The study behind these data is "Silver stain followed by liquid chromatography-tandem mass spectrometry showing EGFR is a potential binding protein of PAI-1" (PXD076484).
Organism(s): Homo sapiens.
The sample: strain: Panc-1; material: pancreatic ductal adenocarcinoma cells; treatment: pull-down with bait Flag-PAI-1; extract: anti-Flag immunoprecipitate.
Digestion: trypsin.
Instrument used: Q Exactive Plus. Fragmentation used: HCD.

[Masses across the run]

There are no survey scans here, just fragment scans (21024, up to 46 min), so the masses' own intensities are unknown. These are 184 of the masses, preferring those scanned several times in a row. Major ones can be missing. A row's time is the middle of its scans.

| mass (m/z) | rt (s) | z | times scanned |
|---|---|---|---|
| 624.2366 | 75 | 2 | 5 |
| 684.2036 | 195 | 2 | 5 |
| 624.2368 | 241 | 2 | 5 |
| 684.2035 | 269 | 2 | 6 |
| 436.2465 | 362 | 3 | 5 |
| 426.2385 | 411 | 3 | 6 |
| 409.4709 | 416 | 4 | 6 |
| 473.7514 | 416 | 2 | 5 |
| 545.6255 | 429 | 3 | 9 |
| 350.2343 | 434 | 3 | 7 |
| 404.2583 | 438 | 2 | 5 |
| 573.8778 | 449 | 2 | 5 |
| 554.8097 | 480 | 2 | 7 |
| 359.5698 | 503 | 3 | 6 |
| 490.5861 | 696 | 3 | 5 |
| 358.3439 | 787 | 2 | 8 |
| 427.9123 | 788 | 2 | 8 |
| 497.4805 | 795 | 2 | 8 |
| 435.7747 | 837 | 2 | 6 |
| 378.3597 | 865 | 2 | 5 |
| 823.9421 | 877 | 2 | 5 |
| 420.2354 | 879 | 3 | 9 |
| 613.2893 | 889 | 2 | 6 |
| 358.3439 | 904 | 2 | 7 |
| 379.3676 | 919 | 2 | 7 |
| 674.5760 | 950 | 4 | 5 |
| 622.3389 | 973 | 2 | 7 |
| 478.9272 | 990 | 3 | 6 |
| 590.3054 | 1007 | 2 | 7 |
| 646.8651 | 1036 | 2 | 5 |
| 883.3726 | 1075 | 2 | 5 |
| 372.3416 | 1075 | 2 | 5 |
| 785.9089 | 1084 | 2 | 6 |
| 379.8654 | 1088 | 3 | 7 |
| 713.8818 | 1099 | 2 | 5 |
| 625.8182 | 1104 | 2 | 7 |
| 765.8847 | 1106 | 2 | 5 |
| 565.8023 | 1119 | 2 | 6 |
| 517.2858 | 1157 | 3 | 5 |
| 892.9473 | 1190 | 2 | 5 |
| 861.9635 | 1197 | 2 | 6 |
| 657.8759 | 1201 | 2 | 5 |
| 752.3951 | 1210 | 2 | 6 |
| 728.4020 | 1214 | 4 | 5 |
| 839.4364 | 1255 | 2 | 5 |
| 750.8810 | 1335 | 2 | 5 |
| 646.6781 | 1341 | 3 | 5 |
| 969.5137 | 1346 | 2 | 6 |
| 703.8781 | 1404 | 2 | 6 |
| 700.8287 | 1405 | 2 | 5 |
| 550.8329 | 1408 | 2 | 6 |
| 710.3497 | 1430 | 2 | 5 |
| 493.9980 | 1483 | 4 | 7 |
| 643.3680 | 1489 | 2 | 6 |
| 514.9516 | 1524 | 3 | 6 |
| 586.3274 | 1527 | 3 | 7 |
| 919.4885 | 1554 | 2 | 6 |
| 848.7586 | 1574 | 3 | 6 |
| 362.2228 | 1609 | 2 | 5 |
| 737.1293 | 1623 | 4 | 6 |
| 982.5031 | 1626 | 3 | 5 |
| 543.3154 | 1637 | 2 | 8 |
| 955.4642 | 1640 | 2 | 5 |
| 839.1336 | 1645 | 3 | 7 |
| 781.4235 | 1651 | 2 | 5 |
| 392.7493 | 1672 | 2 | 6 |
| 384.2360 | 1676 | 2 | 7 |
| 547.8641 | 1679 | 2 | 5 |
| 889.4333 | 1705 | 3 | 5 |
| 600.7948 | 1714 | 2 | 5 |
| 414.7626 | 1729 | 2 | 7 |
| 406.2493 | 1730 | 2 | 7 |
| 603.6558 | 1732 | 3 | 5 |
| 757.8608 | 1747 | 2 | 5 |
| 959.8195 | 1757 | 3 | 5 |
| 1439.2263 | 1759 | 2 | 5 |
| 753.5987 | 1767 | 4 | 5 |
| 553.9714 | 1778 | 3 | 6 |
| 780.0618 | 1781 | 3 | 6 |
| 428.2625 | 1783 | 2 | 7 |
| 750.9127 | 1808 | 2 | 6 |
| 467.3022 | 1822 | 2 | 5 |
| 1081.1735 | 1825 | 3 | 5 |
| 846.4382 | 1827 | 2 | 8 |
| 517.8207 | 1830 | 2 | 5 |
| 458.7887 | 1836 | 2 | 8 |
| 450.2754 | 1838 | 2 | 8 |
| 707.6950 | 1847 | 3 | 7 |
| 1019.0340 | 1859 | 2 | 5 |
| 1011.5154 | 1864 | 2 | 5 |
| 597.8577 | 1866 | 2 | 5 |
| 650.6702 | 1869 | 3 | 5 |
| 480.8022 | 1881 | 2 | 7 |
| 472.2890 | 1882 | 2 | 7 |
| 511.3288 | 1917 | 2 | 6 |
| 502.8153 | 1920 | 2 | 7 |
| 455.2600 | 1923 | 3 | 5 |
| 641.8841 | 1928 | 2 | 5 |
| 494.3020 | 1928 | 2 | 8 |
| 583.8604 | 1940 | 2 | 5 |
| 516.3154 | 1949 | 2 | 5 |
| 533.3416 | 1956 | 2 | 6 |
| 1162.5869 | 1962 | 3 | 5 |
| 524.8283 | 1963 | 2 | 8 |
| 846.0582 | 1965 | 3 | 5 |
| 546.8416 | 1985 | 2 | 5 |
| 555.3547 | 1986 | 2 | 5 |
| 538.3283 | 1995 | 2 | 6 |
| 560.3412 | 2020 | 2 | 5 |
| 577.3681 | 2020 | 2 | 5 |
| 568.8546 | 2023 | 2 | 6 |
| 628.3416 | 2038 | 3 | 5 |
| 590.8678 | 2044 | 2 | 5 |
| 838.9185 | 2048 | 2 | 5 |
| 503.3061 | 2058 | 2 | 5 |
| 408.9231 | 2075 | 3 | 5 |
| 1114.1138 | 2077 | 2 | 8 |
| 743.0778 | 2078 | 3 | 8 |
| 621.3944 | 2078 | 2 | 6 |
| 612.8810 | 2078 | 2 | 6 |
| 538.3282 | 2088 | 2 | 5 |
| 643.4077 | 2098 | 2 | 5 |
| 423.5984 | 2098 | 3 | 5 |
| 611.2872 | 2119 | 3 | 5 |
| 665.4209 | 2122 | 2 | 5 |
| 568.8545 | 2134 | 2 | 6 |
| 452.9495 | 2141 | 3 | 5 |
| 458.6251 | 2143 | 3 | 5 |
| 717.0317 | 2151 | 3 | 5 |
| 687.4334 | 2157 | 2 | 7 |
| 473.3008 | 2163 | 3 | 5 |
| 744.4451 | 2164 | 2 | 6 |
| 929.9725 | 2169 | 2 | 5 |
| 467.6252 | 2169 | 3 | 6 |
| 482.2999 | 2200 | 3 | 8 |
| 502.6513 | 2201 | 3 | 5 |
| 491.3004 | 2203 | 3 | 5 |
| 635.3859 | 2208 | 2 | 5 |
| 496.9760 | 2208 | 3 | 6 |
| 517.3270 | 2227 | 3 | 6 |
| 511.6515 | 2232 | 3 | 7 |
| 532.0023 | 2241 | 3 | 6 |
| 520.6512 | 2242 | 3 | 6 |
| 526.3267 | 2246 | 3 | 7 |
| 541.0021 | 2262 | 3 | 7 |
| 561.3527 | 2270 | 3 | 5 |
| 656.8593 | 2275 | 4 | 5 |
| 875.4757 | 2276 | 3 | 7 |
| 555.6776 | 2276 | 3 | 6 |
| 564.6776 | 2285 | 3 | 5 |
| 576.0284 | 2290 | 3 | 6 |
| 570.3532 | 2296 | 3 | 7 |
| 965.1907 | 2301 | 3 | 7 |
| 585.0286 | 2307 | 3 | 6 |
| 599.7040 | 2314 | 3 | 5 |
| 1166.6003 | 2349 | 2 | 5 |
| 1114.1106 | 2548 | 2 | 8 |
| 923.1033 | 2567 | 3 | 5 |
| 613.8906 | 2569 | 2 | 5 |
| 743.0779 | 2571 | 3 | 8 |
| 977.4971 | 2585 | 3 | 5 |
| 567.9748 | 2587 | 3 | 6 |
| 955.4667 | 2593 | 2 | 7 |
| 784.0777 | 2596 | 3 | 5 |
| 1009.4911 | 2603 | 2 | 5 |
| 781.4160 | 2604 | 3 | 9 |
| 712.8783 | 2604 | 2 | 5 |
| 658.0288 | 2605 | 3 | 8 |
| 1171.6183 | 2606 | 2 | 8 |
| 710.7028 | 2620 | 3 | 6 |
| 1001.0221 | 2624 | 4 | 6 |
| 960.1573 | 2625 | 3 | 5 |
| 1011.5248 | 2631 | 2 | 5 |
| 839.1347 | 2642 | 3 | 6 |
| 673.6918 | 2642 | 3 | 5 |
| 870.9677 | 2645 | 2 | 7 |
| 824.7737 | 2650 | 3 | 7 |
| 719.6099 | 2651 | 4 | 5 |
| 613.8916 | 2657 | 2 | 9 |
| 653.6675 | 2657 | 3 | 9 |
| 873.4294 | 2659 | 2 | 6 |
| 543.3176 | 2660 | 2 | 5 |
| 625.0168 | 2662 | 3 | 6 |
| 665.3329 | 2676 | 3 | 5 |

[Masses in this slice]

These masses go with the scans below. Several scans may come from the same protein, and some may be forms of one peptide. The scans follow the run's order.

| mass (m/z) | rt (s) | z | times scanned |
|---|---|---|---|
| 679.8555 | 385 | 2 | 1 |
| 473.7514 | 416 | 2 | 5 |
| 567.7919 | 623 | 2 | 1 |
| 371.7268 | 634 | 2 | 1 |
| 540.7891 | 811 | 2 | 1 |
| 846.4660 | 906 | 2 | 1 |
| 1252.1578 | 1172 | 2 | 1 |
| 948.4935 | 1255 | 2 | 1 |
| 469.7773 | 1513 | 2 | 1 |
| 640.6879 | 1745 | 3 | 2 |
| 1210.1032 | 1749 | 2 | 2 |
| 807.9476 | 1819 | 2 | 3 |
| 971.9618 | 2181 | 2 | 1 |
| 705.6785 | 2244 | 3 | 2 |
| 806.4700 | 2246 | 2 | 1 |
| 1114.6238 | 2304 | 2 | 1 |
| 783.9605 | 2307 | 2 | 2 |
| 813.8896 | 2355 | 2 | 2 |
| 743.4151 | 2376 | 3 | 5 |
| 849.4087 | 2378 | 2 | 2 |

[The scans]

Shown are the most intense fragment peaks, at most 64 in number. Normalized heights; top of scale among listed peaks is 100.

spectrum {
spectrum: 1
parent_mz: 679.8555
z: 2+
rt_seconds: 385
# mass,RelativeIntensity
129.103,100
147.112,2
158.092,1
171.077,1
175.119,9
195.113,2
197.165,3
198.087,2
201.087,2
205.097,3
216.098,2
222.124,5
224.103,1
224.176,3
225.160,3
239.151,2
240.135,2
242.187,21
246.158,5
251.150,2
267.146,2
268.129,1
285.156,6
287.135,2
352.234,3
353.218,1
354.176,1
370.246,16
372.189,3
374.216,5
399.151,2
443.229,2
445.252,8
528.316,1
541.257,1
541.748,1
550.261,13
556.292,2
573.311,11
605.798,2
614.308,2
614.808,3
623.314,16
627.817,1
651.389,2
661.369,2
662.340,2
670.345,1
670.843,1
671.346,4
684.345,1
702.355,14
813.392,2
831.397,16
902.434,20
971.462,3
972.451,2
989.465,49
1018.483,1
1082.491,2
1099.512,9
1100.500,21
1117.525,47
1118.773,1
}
Annotation: 175.119 = y1+ +R; 246.158 = y2+ +A; 374.216 = y3+ +Q; 445.252 = y4+ +A; 573.311 = y5+ +Q; 702.355 = y6+ +E; 831.397 = y7+ +E; 902.434 = y8+ +A; 989.465 = y9+ +S; 1117.525 = y10+ +Q; 623.314 = y11++ +K; 242.187 = b2+ +LK; 370.246 = b3+ +Q; 528.316 = b5+ +SA; 158.092 = y1-NH3+; 684.345 = y6-H2O+; 813.392 = y7-H2O+; 971.462 = y9-H2O+; 1099.512 = y10-H2O+; 1100.500 = y10-NH3+; 550.261 = y10-H2O++; 614.308 = y11-H2O++; 224.176 = b2-H2O+; 225.160 = b2-NH3+; 352.234 = b3-H2O+; 353.218 = b3-NH3+; 671.346 = parent-NH3++; 198.087 = internal QS-H2O; 201.087 = internal AE; 216.098 = internal QS; 287.135 = internal QSA
Possible peptides:
  LKQSAEEQAQAR, probability 0.99

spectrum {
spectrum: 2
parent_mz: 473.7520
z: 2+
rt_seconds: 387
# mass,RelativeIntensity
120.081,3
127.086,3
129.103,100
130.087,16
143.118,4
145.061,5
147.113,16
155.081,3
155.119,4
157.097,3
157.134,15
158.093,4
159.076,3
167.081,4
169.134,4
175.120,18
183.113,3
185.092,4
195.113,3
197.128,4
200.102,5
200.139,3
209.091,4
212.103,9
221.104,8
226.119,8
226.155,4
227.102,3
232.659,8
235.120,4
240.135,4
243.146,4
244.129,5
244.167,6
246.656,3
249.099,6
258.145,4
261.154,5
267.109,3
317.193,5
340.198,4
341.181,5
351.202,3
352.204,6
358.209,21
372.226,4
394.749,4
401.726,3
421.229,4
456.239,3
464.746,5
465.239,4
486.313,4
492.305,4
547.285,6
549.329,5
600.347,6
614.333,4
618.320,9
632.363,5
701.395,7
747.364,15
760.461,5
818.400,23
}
Annotation: 175.120 = y1+ +R; 317.193 = y3+ +AA; 547.285 = y5+ +TE; 618.320 = y6+ +A; 747.364 = y7+ +E; 818.400 = y8+ +A; 200.139 = b2+ +KA; 158.093 = y1-NH3+; 183.113 = b2-NH3+; 464.746 = parent-H2O++; 465.239 = parent-NH3++
Possible peptides:
  KAEATEAAR, probability 0.99

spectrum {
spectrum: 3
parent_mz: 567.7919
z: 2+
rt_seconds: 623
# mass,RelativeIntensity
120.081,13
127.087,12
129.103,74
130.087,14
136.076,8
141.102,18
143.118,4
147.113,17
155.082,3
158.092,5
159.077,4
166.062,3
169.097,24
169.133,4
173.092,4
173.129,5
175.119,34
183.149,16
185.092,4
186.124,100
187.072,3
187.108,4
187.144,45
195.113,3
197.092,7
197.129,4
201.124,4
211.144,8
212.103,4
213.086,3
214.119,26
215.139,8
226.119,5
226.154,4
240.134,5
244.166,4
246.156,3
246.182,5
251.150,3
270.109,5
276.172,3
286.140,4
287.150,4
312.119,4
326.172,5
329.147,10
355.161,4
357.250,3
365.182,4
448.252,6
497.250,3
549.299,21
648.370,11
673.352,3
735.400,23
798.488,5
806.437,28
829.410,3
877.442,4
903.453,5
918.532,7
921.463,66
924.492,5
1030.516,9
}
Annotation: 175.119 = y1+ +R; 877.442 = y8+; 287.150 = b5++; 158.092 = y1-NH3+; 240.134 = b2-H2O+; 355.161 = b3-H2O+
Possible peptides:
  KEDSLTASQR, probability 0.90

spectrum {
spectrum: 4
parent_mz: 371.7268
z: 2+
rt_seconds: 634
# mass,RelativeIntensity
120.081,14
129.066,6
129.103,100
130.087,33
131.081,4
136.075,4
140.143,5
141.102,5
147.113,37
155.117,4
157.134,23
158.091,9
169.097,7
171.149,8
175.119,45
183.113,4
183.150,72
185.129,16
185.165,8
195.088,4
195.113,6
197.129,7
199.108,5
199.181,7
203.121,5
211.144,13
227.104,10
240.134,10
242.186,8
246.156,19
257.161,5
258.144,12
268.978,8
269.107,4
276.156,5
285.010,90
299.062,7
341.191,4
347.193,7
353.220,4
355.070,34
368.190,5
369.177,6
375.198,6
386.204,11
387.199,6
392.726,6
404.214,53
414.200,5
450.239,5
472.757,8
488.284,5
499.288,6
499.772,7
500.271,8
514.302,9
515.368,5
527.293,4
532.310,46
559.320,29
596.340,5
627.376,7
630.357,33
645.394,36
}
Annotation: 147.113 = y1+ +K; 276.156 = y2+ +E; 347.193 = y3+ +A; 404.214 = y4+ +G; 532.310 = y5+ +K; 645.394 = y6+ +L; 211.144 = b2+ +PL; 596.340 = b6+; 129.103 = y1-H2O+; 130.087 = y1-NH3+; 258.144 = y2-H2O+; 386.204 = y4-H2O+; 514.302 = y5-H2O+; 183.150 = a2+; 257.161 = internal KGA
Possible peptides:
  PLKGAEK, probability 0.99

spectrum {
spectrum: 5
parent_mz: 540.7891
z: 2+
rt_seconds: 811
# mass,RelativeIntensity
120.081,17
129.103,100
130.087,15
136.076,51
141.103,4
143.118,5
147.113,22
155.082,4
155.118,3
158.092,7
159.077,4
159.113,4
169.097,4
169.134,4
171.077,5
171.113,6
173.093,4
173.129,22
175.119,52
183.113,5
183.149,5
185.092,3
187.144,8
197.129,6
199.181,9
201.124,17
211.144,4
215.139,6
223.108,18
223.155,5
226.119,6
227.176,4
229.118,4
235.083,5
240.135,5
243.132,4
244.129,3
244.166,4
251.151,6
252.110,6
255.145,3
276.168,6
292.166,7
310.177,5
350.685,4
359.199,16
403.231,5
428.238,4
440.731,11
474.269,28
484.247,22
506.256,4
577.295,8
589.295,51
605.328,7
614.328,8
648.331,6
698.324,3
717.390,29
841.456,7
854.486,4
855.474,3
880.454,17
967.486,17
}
Annotation: 175.119 = y1+ +R; 403.231 = y3+ +LD; 474.269 = y4+ +A; 589.295 = y5+ +D; 717.390 = y6+ +K; 359.199 = y6++; 880.454 = y7+ +Y; 440.731 = y7++; 967.486 = y8+ +S; 484.247 = y8++; 201.124 = b2+ +IS; 158.092 = y1-NH3+; 350.685 = y6-NH3++; 183.113 = b2-H2O+; 173.129 = a2+; 229.118 = internal LD; 244.129 = internal KD; 292.166 = internal YK; 136.076 = Imm-Y
Possible peptides:
  ISYKDALDR, probability 0.99

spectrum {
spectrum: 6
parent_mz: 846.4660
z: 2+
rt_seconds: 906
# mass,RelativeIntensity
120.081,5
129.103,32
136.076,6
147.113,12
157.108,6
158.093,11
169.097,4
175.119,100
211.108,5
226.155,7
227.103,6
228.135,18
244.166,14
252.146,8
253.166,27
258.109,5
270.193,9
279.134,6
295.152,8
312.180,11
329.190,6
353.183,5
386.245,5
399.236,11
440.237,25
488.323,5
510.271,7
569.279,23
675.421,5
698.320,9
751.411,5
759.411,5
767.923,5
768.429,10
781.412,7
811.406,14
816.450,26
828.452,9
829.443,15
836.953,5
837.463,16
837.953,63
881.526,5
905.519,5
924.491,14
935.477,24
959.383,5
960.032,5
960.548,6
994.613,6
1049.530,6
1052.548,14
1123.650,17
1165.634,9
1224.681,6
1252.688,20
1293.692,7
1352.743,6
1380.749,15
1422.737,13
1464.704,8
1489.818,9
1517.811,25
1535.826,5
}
Annotation: 175.119 = y1+ +R; 312.180 = y2+ +H; 440.237 = y3+ +Q; 569.279 = y4+ +E; 698.320 = y5+ +E; 811.406 = y6+ +L; 924.491 = y7+ +L; 1052.548 = y8+ +Q; 1165.634 = y9+ +L; 1293.692 = y10+ +Q; 1422.737 = y11+ +E; 270.193 = b2+ +LR; 399.236 = b3+ +E; 881.526 = b7+; 994.613 = b8+ +L; 1123.650 = b9+ +E; 1252.688 = b10+ +E; 1380.749 = b11+ +Q; 1517.811 = b12+ +H; 759.411 = b12++; 157.108 = y1-H2O+; 158.093 = y1-NH3+; 295.152 = y2-NH3+; 781.412 = y12-NH3++; 253.166 = b2-NH3+; 510.271 = b4-NH3+; 751.411 = b6-NH3+; 1489.818 = a12+; 837.463 = parent-H2O++; 837.953 = parent-NH3++; 258.109 = internal EQ
Possible peptides:
  LREQLQLLEEQHR, probability 0.99

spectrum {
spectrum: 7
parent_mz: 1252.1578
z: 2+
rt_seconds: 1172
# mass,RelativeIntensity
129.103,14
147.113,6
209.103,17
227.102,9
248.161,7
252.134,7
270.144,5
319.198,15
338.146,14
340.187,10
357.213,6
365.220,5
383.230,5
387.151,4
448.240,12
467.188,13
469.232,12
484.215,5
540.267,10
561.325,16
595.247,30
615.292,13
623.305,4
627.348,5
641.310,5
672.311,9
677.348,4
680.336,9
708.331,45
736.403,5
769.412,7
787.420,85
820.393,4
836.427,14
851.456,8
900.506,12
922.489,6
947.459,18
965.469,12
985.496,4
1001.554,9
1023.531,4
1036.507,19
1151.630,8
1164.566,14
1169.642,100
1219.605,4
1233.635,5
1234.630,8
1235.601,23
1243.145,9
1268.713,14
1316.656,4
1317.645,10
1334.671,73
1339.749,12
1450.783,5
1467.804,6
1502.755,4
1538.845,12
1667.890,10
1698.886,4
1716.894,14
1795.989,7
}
Annotation: 147.113 = y1+ +K; 248.161 = y2+ +T; 319.198 = y3+ +A; 448.240 = y4+ +E; 561.325 = y5+ +L; 787.420 = y7+ +PE; 900.506 = y8+ +L; 1001.554 = y9+ +T; 1169.642 = y11+ +PA; 1268.713 = y12+ +V; 1339.749 = y13+ +A; 1467.804 = y14+ +Q; 1538.845 = y15+ +A; 1667.890 = y16+ +E; 1795.989 = y17+ +K; 209.103 = b2+ +AH; 338.146 = b3+ +E; 467.188 = b4+ +E; 595.247 = b5+ +Q; 708.331 = b6+ +L; 836.427 = b7+ +K; 965.469 = b8+ +E; 1036.507 = b9+ +A; 1164.566 = b10+ +Q; 1235.601 = b11+ +A; 1334.671 = b12+ +V; 1502.755 = b14+ +PA; 1716.894 = b16+ +TL; 129.103 = y1-H2O+; 769.412 = y7-H2O+; 1151.630 = y11-H2O+; 1450.783 = y14-NH3+; 947.459 = b8-H2O+; 1316.656 = b12-H2O+; 1317.645 = b12-NH3+; 1698.886 = b16-H2O+; 680.336 = a6+; 1243.145 = parent-H2O++; 227.102 = internal PE; 252.134 = internal PAT-H2O; 270.144 = internal PAT; 340.187 = internal LPE; 383.230 = internal PATL; 387.151 = internal EEQ; 469.232 = internal PELE; 540.267 = internal PELEA; 641.310 = internal PELEAT
Possible peptides:
  AHEEQLKEAQAVPATLPELEATK, probability 0.99

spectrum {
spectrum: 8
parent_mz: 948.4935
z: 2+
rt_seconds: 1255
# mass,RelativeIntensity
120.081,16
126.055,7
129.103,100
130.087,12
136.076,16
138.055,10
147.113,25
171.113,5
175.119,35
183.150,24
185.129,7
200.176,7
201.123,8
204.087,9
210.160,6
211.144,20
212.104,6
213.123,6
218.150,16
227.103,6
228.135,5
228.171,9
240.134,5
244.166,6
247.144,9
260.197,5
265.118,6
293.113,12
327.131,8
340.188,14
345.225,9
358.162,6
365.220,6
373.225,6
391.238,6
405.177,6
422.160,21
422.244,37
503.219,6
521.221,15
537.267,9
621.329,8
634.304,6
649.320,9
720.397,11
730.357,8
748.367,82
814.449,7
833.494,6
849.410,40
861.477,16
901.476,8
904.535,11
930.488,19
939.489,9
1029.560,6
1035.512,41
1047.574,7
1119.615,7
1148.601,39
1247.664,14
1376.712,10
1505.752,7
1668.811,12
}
Annotation: 147.113 = y1+ +K; 218.150 = y2+ +A; 365.220 = y3+ +F; 422.244 = y4+ +G; 537.267 = y5+ +D; 748.367 = y7+ +PN; 849.410 = y8+ +T; 1035.512 = y10+ +SV; 1247.664 = y12+ +VL; 1376.712 = y13+ +E; 1505.752 = y14+ +E; 1668.811 = y15+ +Y; 228.171 = b2+ +KV; 391.238 = b3+ +Y; 649.320 = b5+ +EE; 861.477 = b7+ +VL; 1047.574 = b9+ +SV; 129.103 = y1-H2O+; 130.087 = y1-NH3+; 201.123 = y2-NH3+; 730.357 = y7-H2O+; 210.160 = b2-H2O+; 211.144 = b2-NH3+; 373.225 = b3-H2O+; 930.488 = b8-H2O+; 1029.560 = b9-H2O+; 200.176 = a2+; 621.329 = a5+; 939.489 = parent-H2O++; 212.104 = internal PN; 265.118 = internal YE-CO; 293.113 = internal YE; 327.131 = internal PND; 358.162 = internal EEV; 120.081 = Imm-F; 136.076 = Imm-Y
Possible peptides:
  KVYEEVLSVTPNDGFAK, probability 0.99

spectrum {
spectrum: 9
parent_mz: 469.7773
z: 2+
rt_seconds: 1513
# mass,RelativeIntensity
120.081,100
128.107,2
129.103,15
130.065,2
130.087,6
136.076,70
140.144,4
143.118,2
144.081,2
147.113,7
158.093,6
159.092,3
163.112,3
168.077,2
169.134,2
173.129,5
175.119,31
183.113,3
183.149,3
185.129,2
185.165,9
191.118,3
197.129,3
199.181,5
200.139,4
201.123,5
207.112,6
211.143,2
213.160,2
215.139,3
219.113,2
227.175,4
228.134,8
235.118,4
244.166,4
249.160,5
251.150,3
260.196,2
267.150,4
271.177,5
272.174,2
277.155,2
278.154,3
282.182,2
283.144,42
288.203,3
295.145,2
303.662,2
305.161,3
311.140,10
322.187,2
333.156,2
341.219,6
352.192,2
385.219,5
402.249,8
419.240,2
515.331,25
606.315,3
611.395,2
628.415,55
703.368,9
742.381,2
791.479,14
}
Annotation: 175.119 = y1+ +R; 288.203 = y2+ +I; 402.249 = y3+ +N; 515.331 = y4+ +L; 628.415 = y5+ +L; 791.479 = y6+ +Y; 311.140 = b2+ +FY; 158.093 = y1-NH3+; 271.177 = y2-NH3+; 385.219 = y3-NH3+; 283.144 = a2+; 199.181 = internal LL-CO; 200.139 = internal LN-CO; 227.175 = internal LL; 228.134 = internal LN; 249.160 = internal YL-CO; 277.155 = internal YL; 341.219 = internal LLN; 120.081 = Imm-F; 136.076 = Imm-Y
Possible peptides:
  FYLLNIR, probability 0.99

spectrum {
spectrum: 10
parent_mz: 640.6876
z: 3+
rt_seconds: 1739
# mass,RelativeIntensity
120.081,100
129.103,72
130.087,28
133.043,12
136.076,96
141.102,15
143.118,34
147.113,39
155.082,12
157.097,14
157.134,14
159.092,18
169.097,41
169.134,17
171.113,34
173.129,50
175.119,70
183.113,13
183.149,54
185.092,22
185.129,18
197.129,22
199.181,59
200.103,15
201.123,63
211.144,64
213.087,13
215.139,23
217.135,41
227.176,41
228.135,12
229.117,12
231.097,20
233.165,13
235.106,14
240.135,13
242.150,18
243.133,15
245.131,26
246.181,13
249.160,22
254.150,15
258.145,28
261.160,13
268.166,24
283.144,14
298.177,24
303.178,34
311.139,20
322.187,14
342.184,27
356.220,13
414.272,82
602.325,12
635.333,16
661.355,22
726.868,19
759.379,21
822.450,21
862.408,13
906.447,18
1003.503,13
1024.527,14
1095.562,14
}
Annotation: 147.113 = y1+ +K; 246.181 = y2+ +V; 414.272 = y4+ +PA; 822.450 = y8+; 1024.527 = y10+ +AM; 1095.562 = y11+ +A; 171.113 = b2+ +LG; 129.103 = y1-H2O+; 130.087 = y1-NH3+; 143.118 = a2+
Possible peptides:
  LGISPLMLAAMN[Deamidated]GHVPAVK, probability 0.80

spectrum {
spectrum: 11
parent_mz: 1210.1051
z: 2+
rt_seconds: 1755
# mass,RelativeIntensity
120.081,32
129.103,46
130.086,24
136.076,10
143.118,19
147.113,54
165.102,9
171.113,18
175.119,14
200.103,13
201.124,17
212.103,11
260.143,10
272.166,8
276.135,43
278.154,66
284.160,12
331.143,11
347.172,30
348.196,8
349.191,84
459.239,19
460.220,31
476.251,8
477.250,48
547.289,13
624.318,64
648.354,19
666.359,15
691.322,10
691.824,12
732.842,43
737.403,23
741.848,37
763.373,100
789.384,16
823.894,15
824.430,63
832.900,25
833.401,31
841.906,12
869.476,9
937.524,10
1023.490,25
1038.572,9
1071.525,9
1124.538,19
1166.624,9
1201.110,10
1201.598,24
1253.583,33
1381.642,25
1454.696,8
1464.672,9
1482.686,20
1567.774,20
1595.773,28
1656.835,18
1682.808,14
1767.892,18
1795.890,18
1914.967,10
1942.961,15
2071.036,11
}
Annotation: 147.113 = y1+ +K; 278.154 = y2+ +M; 349.191 = y3+ +A; 477.250 = y4+ +Q; 624.318 = y5+ +F; 737.403 = y6+ +L; 824.430 = y7+ +S; 937.524 = y8+ +I; 1038.572 = y9+ +T; 1166.624 = y10+ +Q; 1656.835 = y14+; 171.113 = b2+ +AV; 763.373 = b7+; 1023.490 = b9+ +PY; 1124.538 = b10+ +T; 1253.583 = b11+ +E; 1381.642 = b12+ +Q; 691.322 = b12++; 1482.686 = b13+ +T; 741.848 = b13++; 1595.773 = b14+ +I; 1682.808 = b15+ +S; 841.906 = b15++; 1795.890 = b16+ +L; 1942.961 = b17+ +F; 1071.525 = b19++ +QA; 129.103 = y1-H2O+; 130.086 = y1-NH3+; 260.143 = y2-H2O+; 459.239 = y4-H2O+; 460.220 = y4-NH3+; 1464.672 = b13-H2O+; 732.842 = b13-H2O++; 789.384 = b14-H2O++; 832.900 = b15-H2O++; 143.118 = a2+; 1454.696 = a13+; 1567.774 = a14+; 1767.892 = a16+; 1914.967 = a17+; 1201.598 = parent-NH3++; 200.103 = internal QA; 201.124 = internal VT; 276.135 = internal FQ; 331.143 = internal QAM; 347.172 = internal FQA; 476.251 = internal SLFQ; 120.081 = Imm-F; 136.076 = Imm-Y; 691.824 = b12++ isotope; 833.401 = b15-H2O++ isotope
Possible peptides:
  AVTGYRDPYTEQTISLFQAMK, probability 0.99

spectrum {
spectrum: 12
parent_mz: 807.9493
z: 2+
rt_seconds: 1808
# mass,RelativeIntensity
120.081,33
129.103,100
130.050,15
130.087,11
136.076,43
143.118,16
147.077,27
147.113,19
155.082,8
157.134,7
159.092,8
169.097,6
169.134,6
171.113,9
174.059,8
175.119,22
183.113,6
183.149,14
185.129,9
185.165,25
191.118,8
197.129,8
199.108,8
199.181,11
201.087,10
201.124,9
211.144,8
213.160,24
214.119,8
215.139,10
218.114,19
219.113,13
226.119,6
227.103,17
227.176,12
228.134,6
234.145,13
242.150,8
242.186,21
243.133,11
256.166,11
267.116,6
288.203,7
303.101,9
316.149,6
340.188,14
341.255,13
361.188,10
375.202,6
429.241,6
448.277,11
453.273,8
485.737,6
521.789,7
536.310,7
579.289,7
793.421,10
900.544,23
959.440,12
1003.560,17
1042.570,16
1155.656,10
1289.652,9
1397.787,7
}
Annotation: 147.077 = y1+ +Q; 218.114 = y2+ +A; 171.113 = b2+ +GI; 1042.570 = b10+; 521.789 = b10++; 1155.656 = b11+ +L; 1397.787 = b13+ +LE; 130.050 = y1-NH3+; 201.087 = y2-NH3+; 143.118 = a2+; 120.081 = Imm-F
Possible peptides:
  GIIRPGTAFELLEAQ, probability 0.80

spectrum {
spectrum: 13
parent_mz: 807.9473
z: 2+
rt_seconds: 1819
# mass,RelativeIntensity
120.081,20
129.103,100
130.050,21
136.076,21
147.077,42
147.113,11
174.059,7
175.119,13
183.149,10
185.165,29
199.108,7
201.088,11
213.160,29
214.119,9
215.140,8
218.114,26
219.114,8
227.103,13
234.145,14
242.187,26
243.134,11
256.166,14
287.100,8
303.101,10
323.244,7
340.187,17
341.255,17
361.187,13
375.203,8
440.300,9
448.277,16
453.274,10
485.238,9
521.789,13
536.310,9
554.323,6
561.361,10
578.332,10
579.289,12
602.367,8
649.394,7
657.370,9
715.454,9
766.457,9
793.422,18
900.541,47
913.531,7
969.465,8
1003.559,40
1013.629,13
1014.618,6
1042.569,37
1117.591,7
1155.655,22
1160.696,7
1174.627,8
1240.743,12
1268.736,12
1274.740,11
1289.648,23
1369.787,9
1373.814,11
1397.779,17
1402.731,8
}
Annotation: 147.077 = y1+ +Q; 218.114 = y2+ +A; 440.300 = b4+; 766.457 = b8+; 913.531 = b9+ +F; 1042.569 = b10+ +E; 521.789 = b10++; 1155.655 = b11+ +L; 578.332 = b11++; 1268.736 = b12+ +L; 1397.779 = b13+ +E; 130.050 = y1-NH3+; 201.088 = y2-NH3+; 1240.743 = a12+; 1369.787 = a13+; 120.081 = Imm-F
Possible peptides:
  GIIRPGTAFELLEAQ, probability 0.99

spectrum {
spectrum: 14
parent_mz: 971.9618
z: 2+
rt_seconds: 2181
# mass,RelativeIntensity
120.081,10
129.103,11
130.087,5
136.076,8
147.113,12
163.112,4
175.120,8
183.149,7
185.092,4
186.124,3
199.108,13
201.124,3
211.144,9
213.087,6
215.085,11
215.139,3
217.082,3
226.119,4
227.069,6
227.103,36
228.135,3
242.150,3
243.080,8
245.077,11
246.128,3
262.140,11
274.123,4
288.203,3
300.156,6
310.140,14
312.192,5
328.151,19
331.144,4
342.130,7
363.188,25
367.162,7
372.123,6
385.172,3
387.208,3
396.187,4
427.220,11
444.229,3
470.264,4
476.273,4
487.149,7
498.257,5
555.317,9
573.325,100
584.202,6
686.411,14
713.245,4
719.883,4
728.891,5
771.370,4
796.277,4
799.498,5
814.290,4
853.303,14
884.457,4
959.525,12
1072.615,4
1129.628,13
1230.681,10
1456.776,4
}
Annotation: 147.113 = y1+ +K; 262.140 = y2+ +D; 363.188 = y3+ +T; 476.273 = y4+ +L; 573.325 = y5+ +P; 686.411 = y6+ +L; 799.498 = y7+ +L; 959.525 = y8+ +C[Carbamidomethyl]; 1072.615 = y9+ +L; 1129.628 = y10+ +G; 1230.681 = y11+ +T; 1456.776 = y13+ +PE; 728.891 = y13++; 243.080 = b2+ +C[Pyro-carbamidomethyl]V; 372.123 = b3+ +E; 487.149 = b4+ +D; 584.202 = b5+ +P; 713.245 = b6+ +E; 814.290 = b7+ +T; 129.103 = y1-H2O+; 130.087 = y1-NH3+; 555.317 = y5-H2O+; 719.883 = y13-H2O++; 796.277 = b7-H2O+; 853.303 = b8-H2O+; 215.085 = a2+; 183.149 = internal LP-CO; 185.092 = internal DP-CO; 199.108 = internal PE-CO; 211.144 = internal LP; 213.087 = internal DP; 215.139 = internal LT; 217.082 = internal TD; 227.069 = internal ED-H2O; 227.103 = internal PE; 245.077 = internal ED; 246.128 = internal LC[Carbamidomethyl]-CO; 274.123 = internal LC[Carbamidomethyl]; 310.140 = internal PET-H2O; 312.192 = internal PLT; 328.151 = internal PET; 331.144 = internal GLC[Carbamidomethyl]; 342.130 = internal EDP; 385.172 = internal PETG; 387.208 = internal LC[Carbamidomethyl]L; 427.220 = internal PLTD; 444.229 = internal GLC[Carbamidomethyl]L; 498.257 = internal PETGL
Possible peptides:
  C[Pyro-carbamidomethyl]VEDPETGLC[Carbamidomethyl]LLPLTDK, probability 0.75

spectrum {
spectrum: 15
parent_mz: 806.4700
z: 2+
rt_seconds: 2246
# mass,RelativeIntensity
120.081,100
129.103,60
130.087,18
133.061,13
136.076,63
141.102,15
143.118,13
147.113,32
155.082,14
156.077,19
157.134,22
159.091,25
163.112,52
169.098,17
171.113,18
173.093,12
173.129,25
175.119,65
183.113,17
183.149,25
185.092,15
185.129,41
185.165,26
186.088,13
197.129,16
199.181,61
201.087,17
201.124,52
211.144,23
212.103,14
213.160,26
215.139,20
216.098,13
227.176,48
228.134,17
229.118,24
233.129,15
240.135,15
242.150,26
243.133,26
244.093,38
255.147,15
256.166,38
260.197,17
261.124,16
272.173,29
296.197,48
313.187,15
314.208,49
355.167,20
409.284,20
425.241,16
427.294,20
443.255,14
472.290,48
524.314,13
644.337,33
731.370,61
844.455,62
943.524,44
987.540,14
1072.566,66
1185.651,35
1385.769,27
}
Annotation: 175.119 = y1+ +R; 272.173 = y2+ +P; 472.290 = y4+ +SL; 644.337 = y6+ +GD; 731.370 = y7+ +S; 844.455 = y8+ +L; 943.524 = y9+ +V; 1072.566 = y10+ +E; 1185.651 = y11+ +L; 1385.769 = y13+ +SL; 227.176 = b2+ +LI; 314.208 = b3+ +S; 427.294 = b4+ +L; 255.147 = y2-NH3+; 296.197 = b3-H2O+; 409.284 = b4-H2O+; 199.181 = a2+; 443.255 = internal SLLE
Possible peptides:
  LISLLEVLSGDSLPR, probability 0.99

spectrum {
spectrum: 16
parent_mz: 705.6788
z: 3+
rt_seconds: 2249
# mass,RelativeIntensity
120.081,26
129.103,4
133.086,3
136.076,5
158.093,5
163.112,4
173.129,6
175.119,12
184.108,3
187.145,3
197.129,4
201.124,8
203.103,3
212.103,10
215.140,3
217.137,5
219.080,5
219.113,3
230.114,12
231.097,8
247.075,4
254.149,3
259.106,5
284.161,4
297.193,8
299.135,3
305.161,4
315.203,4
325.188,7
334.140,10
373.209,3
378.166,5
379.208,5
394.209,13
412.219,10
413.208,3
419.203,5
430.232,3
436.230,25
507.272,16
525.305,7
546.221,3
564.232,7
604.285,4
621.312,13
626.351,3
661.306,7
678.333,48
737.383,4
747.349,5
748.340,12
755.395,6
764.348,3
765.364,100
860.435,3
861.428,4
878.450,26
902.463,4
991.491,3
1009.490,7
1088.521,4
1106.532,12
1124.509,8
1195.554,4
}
Annotation: 175.119 = y1+ +R; 379.208 = y3+ +GF; 436.230 = y4+ +G; 507.272 = y5+ +A; 621.312 = y6+ +N; 678.333 = y7+ +G; 765.364 = y8+ +S; 878.450 = y9+ +L; 1009.490 = y10+ +M; 1124.509 = y11+ +D; 1195.554 = y12+ +A; 230.114 = b3+ +AGT; 430.232 = b5+ +LS; 1106.532 = b11+; 158.093 = y1-NH3+; 305.161 = y2-NH3+; 419.203 = y4-NH3+; 604.285 = y6-NH3+; 661.306 = y7-NH3+; 747.349 = y8-H2O+; 748.340 = y8-NH3+; 860.435 = y9-H2O+; 861.428 = y9-NH3+; 212.103 = b3-H2O+; 325.188 = b4-H2O+; 412.219 = b5-H2O+; 525.305 = b6-H2O+; 626.351 = b7-H2O+; 755.395 = b8-H2O+; 902.463 = b9-H2O+; 1088.521 = b11-H2O+; 173.129 = internal LS-CO; 187.145 = internal TL-CO; 197.129 = internal TL-H2O; 201.124 = internal LS; 203.103 = internal TE-CO; 215.140 = internal TL; 219.080 = internal DM-CO; 219.113 = internal FA; 231.097 = internal TE; 247.075 = internal DM; 259.106 = internal SGN; 334.140 = internal FAD; 378.166 = internal TEF; 120.081 = Imm-F
Possible peptides:
  AGTLSITEFADMLSGNAGGFR, probability 0.99

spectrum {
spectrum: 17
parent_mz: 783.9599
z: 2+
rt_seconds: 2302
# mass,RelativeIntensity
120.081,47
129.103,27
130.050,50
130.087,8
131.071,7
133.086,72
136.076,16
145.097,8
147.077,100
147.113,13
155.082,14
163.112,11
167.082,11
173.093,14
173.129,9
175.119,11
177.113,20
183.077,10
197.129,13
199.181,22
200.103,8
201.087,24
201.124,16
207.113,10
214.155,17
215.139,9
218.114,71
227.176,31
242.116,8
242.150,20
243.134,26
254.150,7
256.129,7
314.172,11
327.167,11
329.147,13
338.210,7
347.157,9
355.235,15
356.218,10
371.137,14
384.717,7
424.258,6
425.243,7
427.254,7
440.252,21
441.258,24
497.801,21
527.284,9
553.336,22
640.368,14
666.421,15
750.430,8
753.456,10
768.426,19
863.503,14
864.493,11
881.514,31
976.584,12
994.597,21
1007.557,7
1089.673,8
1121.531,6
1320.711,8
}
Annotation: 147.077 = y1+ +Q; 218.114 = y2+ +A; 347.157 = y3+ +E; 242.150 = b2+ +QL; 355.235 = b3+ +L; 768.426 = b8+; 881.514 = b9+ +L; 994.597 = b10+ +I; 130.050 = y1-NH3+; 200.103 = y2-H2O+; 201.087 = y2-NH3+; 329.147 = y3-H2O+; 338.210 = b3-NH3+; 424.258 = b4-H2O+; 425.243 = b4-NH3+; 863.503 = b9-H2O+; 976.584 = b10-H2O+; 1089.673 = b11-H2O+; 214.155 = a2+; 145.097 = internal TA-CO; 155.082 = internal PG; 173.093 = internal TA; 173.129 = internal LS-CO; 199.181 = internal LL-CO; 201.124 = internal LS; 215.139 = internal LE-CO; 227.176 = internal LL; 242.116 = internal SPG; 243.134 = internal LE; 256.129 = internal PGT; 314.172 = internal LEA; 327.167 = internal PGTA; 356.218 = internal LLE; 427.254 = internal LLEA; 440.252 = internal PGTAL; 553.336 = internal PGTALI
Possible peptides:
  QLLSPGTALILLEAQ, probability 0.99

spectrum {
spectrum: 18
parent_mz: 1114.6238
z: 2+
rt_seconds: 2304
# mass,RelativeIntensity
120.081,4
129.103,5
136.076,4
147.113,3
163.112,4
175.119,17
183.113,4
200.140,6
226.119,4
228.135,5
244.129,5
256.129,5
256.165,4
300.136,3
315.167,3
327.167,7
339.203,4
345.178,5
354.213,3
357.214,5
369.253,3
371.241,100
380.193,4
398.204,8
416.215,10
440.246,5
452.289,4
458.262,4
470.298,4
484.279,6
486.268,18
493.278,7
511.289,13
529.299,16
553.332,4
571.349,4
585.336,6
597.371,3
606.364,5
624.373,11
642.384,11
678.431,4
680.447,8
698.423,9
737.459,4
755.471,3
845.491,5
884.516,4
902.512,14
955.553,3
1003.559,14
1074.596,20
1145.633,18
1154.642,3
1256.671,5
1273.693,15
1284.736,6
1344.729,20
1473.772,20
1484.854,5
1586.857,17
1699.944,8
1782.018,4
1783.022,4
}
Annotation: 175.119 = y1+ +R; 371.241 = y3+ +PV; 486.268 = y4+ +D; 585.336 = y5+ +V; 698.423 = y6+ +L; 845.491 = y7+ +F; 902.512 = y8+ +G; 1003.559 = y9+ +T; 1074.596 = y10+ +A; 1145.633 = y11+ +A; 1273.693 = y12+ +Q; 1344.729 = y13+ +A; 1473.772 = y14+ +E; 1586.857 = y15+ +L; 1699.944 = y16+ +L; 345.178 = b4+; 416.215 = b5+ +A; 529.299 = b6+ +L; 642.384 = b7+ +L; 755.471 = b8+ +L; 884.516 = b9+ +E; 955.553 = b10+ +A; 1154.642 = b12+ +QA; 354.213 = y3-NH3+; 1256.671 = y12-NH3+; 256.129 = b3-H2O+; 327.167 = b4-H2O+; 398.204 = b5-H2O+; 511.289 = b6-H2O+; 624.373 = b7-H2O+; 737.459 = b8-H2O+; 226.119 = internal TAA-H2O; 244.129 = internal TAA; 256.165 = internal AAL; 357.214 = internal TAAL; 369.253 = internal AALL; 120.081 = Imm-F
Possible peptides:
  ATTAALLLEAQAATGFLVDPVR, probability 0.99

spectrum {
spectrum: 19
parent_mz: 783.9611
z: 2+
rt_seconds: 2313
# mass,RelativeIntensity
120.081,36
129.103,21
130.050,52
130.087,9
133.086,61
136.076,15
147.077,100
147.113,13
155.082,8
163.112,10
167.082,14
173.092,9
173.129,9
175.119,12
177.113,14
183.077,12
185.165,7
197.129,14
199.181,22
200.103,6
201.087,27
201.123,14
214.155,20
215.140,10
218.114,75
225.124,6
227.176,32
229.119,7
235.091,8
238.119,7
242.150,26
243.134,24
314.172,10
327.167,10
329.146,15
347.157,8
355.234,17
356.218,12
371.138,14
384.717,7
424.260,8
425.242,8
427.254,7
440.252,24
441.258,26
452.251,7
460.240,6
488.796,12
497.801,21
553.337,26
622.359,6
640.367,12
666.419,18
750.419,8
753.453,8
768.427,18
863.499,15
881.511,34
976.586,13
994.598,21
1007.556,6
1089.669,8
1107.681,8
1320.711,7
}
The same precursor as scan 17 and at about the same time. Recurring here: scan 17's b2+, b3+, b8+, b9+, b10+, y1+, y2+ and y3+.
Annotation: 147.077 = y1+ +Q; 218.114 = y2+ +A; 347.157 = y3+ +E; 460.240 = y4+ +L; 242.150 = b2+ +QL; 355.234 = b3+ +L; 768.427 = b8+; 881.511 = b9+ +L; 994.598 = b10+ +I; 1107.681 = b11+ +L; 130.050 = y1-NH3+; 200.103 = y2-H2O+; 201.087 = y2-NH3+; 329.146 = y3-H2O+; 225.124 = b2-NH3+; 424.260 = b4-H2O+; 425.242 = b4-NH3+; 750.419 = b8-H2O+; 863.499 = b9-H2O+; 976.586 = b10-H2O+; 1089.669 = b11-H2O+; 214.155 = a2+; 155.082 = internal PG; 173.092 = internal TA; 173.129 = internal LS-CO; 199.181 = internal LL-CO; 201.123 = internal LS; 215.140 = internal LE-CO; 227.176 = internal LL; 243.134 = internal LE; 314.172 = internal LEA; 327.167 = internal PGTA; 356.218 = internal LLE; 427.254 = internal LLEA; 440.252 = internal PGTAL; 553.337 = internal PGTALI
Possible peptides:
  QLLSPGTALILLEAQ, probability 0.95

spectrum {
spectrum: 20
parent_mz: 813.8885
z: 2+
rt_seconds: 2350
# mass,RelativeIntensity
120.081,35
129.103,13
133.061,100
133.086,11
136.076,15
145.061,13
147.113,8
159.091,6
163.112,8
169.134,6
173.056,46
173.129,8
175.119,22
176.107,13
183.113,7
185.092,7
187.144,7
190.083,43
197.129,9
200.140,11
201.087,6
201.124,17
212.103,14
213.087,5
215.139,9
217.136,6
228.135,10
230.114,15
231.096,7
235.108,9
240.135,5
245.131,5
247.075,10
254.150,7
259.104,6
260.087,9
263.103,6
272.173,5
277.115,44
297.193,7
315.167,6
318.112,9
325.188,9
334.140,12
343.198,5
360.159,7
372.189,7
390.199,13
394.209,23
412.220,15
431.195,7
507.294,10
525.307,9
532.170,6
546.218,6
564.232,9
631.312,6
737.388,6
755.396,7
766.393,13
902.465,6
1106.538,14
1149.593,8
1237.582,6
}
Against scan 16, this peptide measures about 488.25 Da lighter. Recurring here: that scan's b3+ and b11+. Moved by the same mass: that scan's y6+ to 133.061 (y1+ here), y7+ to 190.083 (y2+ here), y8+ to 277.115 (y3+ here), y9+ to 390.199 (y4+ here).
Annotation: 133.061 = y1+ +N; 190.083 = y2+ +G; 277.115 = y3+ +S; 390.199 = y4+ +L; 230.114 = b3+ +AGT; 343.198 = b4+ +L; 1106.538 = b11+; 1237.582 = b12+ +M; 173.056 = y2-NH3+; 259.104 = y3-H2O+; 260.087 = y3-NH3+; 372.189 = y4-H2O+; 212.103 = b3-H2O+; 325.188 = b4-H2O+; 412.220 = b5-H2O+; 525.307 = b6-H2O+; 755.396 = b8-H2O+; 902.465 = b9-H2O+; 145.061 = internal SG; 173.129 = internal LS-CO; 183.113 = internal LS-H2O; 187.144 = internal TL-CO; 197.129 = internal TL-H2O; 201.124 = internal LS; 213.087 = internal TE-H2O; 215.139 = internal TL; 217.136 = internal ML-CO; 231.096 = internal TE; 245.131 = internal ML; 247.075 = internal DM; 318.112 = internal ADM; 334.140 = internal FAD; 360.159 = internal DML; 431.195 = internal ADML; 120.081 = Imm-F
Possible peptides:
  AGTLSITEFADMLSGN, probability 0.90

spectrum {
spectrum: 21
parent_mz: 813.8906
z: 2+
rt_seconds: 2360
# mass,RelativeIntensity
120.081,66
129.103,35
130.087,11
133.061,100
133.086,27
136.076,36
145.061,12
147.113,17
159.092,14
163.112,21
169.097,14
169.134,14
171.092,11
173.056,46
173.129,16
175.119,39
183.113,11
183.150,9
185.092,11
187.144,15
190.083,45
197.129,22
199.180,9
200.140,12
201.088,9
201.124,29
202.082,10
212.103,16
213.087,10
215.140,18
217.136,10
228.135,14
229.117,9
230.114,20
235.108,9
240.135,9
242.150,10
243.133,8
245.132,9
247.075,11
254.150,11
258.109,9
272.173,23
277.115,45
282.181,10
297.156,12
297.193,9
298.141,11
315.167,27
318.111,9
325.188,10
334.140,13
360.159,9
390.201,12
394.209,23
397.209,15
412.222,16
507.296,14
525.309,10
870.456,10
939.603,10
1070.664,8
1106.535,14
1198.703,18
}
The same precursor as scan 20 and at about the same time. Shared peaks include that scan's b3+, b11+, y1+, y2+, y3+ and y4+.
Annotation: 133.061 = y1+ +N; 190.083 = y2+ +G; 277.115 = y3+ +S; 390.201 = y4+ +L; 230.114 = b3+ +AGT; 1106.535 = b11+; 173.056 = y2-NH3+; 212.103 = b3-H2O+; 325.188 = b4-H2O+; 412.222 = b5-H2O+; 525.309 = b6-H2O+; 318.111 = internal ADM; 334.140 = internal FAD; 360.159 = internal DML; 120.081 = Imm-F
Possible peptides:
  AGTLSITEFADMLSGN, probability 0.90

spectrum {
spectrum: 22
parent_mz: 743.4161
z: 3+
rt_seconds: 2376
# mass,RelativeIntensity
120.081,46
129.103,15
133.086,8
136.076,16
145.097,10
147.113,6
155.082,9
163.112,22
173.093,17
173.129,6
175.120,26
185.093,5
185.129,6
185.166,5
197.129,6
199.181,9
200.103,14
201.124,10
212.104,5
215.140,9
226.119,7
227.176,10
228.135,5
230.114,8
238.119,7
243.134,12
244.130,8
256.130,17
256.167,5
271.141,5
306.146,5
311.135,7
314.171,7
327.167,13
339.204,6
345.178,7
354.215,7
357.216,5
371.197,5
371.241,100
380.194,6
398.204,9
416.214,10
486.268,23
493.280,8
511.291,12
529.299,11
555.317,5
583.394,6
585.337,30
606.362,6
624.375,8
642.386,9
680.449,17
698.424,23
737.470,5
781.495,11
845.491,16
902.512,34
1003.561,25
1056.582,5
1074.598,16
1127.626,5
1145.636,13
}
Same neutral mass as scan 18, in a different charge state. Recurring here: that scan's y4+, y5+, y6+, y7+, y8+, y9+, y10+ and y11+.
Annotation: 175.120 = y1+ +R; 371.241 = y3+ +PV; 486.268 = y4+ +D; 585.337 = y5+ +V; 698.424 = y6+ +L; 845.491 = y7+ +F; 902.512 = y8+ +G; 1003.561 = y9+ +T; 1074.598 = y10+ +A; 1145.636 = y11+ +A; 173.093 = b2+ +AT; 345.178 = b4+ +TA; 416.214 = b5+ +A; 529.299 = b6+ +L; 642.386 = b7+ +L; 354.215 = y3-NH3+; 493.280 = y9-H2O++; 1056.582 = y10-H2O+; 1127.626 = y11-H2O+; 155.082 = b2-H2O+; 256.130 = b3-H2O+; 327.167 = b4-H2O+; 398.204 = b5-H2O+; 511.291 = b6-H2O+; 624.375 = b7-H2O+; 145.097 = a2+; 185.129 = internal AL; 197.129 = internal PV; 199.181 = internal LL-CO; 200.103 = internal AQ; 212.104 = internal ATG-H2O; 215.140 = internal LE-CO; 226.119 = internal TAA-H2O; 227.176 = internal LL; 230.114 = internal ATG; 243.134 = internal LE; 244.130 = internal TAA; 256.167 = internal AAL; 271.141 = internal AQA; 306.146 = internal TGF; 314.171 = internal LEA; 357.216 = internal TAAL; 120.081 = Imm-F
Possible peptides:
  ATTAALLLEAQAATGFLVDPVR, probability 0.99

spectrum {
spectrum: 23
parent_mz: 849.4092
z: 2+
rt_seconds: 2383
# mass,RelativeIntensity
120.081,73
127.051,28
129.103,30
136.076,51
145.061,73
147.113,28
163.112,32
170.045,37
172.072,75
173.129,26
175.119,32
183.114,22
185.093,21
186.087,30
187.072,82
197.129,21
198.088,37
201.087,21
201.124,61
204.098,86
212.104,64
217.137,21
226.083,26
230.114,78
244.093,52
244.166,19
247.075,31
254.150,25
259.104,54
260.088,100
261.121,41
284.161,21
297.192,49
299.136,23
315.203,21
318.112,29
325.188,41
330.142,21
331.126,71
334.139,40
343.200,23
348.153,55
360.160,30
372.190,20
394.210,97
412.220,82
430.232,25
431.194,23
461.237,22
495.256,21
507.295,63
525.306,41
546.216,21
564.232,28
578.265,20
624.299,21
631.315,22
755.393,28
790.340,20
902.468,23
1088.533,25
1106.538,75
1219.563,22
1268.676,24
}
Compared with scan 21, the neutral mass is about 71.04 Da heavier. The peaks in common include that scan's b3+ and b11+. Moved by the same mass: scan 21's y1+ to 204.098 (y2+ here), y2+ to 261.121 (y3+ here), y3+ to 348.153 (y4+ here), y4+ to 461.237 (y5+ here).
Annotation: 204.098 = y2+ +NA; 261.121 = y3+ +G; 348.153 = y4+ +S; 461.237 = y5+ +L; 230.114 = b3+ +AGT; 343.200 = b4+ +L; 430.232 = b5+ +S; 1106.538 = b11+; 186.087 = y2-H2O+; 187.072 = y2-NH3+; 244.093 = y3-NH3+; 330.142 = y4-H2O+; 331.126 = y4-NH3+; 212.104 = b3-H2O+; 325.188 = b4-H2O+; 412.220 = b5-H2O+; 525.306 = b6-H2O+; 755.393 = b8-H2O+; 902.468 = b9-H2O+; 1088.533 = b11-H2O+; 1219.563 = b12-H2O+; 315.203 = a4+; 127.051 = internal SG-H2O; 145.061 = internal SG; 172.072 = internal GN; 173.129 = internal LS-CO; 183.114 = internal LS-H2O; 201.124 = internal LS; 247.075 = internal DM; 259.104 = internal SGN; 318.112 = internal ADM; 334.139 = internal FAD; 360.160 = internal DML; 372.190 = internal LSGN; 431.194 = internal ADML; 120.081 = Imm-F
Possible peptides:
  AGTLSITEFADMLSGNA, probability 0.99

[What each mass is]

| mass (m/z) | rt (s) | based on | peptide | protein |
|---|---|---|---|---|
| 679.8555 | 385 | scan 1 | LKQSAEEQAQAR | PLEC |
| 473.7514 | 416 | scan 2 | KAEATEAAR | PLEC |
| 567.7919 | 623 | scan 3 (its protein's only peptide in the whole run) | KEDSLTASQR | SERF1A (rests on one peptide) |
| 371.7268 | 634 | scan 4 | PLKGAEK | PLEC |
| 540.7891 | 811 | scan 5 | ISYKDALDR | PLEC |
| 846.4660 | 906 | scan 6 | LREQLQLLEEQHR | PLEC |
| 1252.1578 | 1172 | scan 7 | AHEEQLKEAQAVPATLPELEATK | PLEC |
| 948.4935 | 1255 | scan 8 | KVYEEVLSVTPNDGFAK | ASPH |
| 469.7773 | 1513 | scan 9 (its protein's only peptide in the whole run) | FYLLNIR | WLS (rests on one peptide) |
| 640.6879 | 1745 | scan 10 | LGISPLMLAAMN[Deamidated]GHVPAVK (uncertain) | ANKHD1, if the peptide is right |
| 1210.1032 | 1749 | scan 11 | AVTGYRDPYTEQTISLFQAMK | PLEC |
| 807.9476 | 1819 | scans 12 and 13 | GIIRPGTAFELLEAQ | PLEC |
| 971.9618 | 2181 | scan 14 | C[Pyro-carbamidomethyl]VEDPETGLC[Carbamidomethyl]LLPLTDK (uncertain) | PLEC, if the peptide is right |
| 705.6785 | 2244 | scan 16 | AGTLSITEFADMLSGNAGGFR | PLEC |
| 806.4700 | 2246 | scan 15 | LISLLEVLSGDSLPR | PLEC |
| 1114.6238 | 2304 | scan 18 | ATTAALLLEAQAATGFLVDPVR | PLEC |
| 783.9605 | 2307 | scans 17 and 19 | QLLSPGTALILLEAQ | PLEC |
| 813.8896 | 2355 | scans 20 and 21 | AGTLSITEFADMLSGN | PLEC |
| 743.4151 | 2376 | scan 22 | ATTAALLLEAQAATGFLVDPVR | PLEC |
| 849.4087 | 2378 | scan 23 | AGTLSITEFADMLSGNA | PLEC |

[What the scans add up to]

- Scans 1, 2, 4, 5, 6, 7, 11, 13, 15, 16, 17, 18, 19, 20, 21, 22 and 23: 14 peptides of Plectin (PLEC, Q15149). These scans cover residues 213-227, 1244-1266, 2254-2265, 2350-2358, 2731-2743, 2856-2870, 3519-3540, 3679-3685, 3904-3924, 4093-4107, 4361-4381 and 4581-4589 of its 4684 residues. Scans 12 and 14 may belong here too.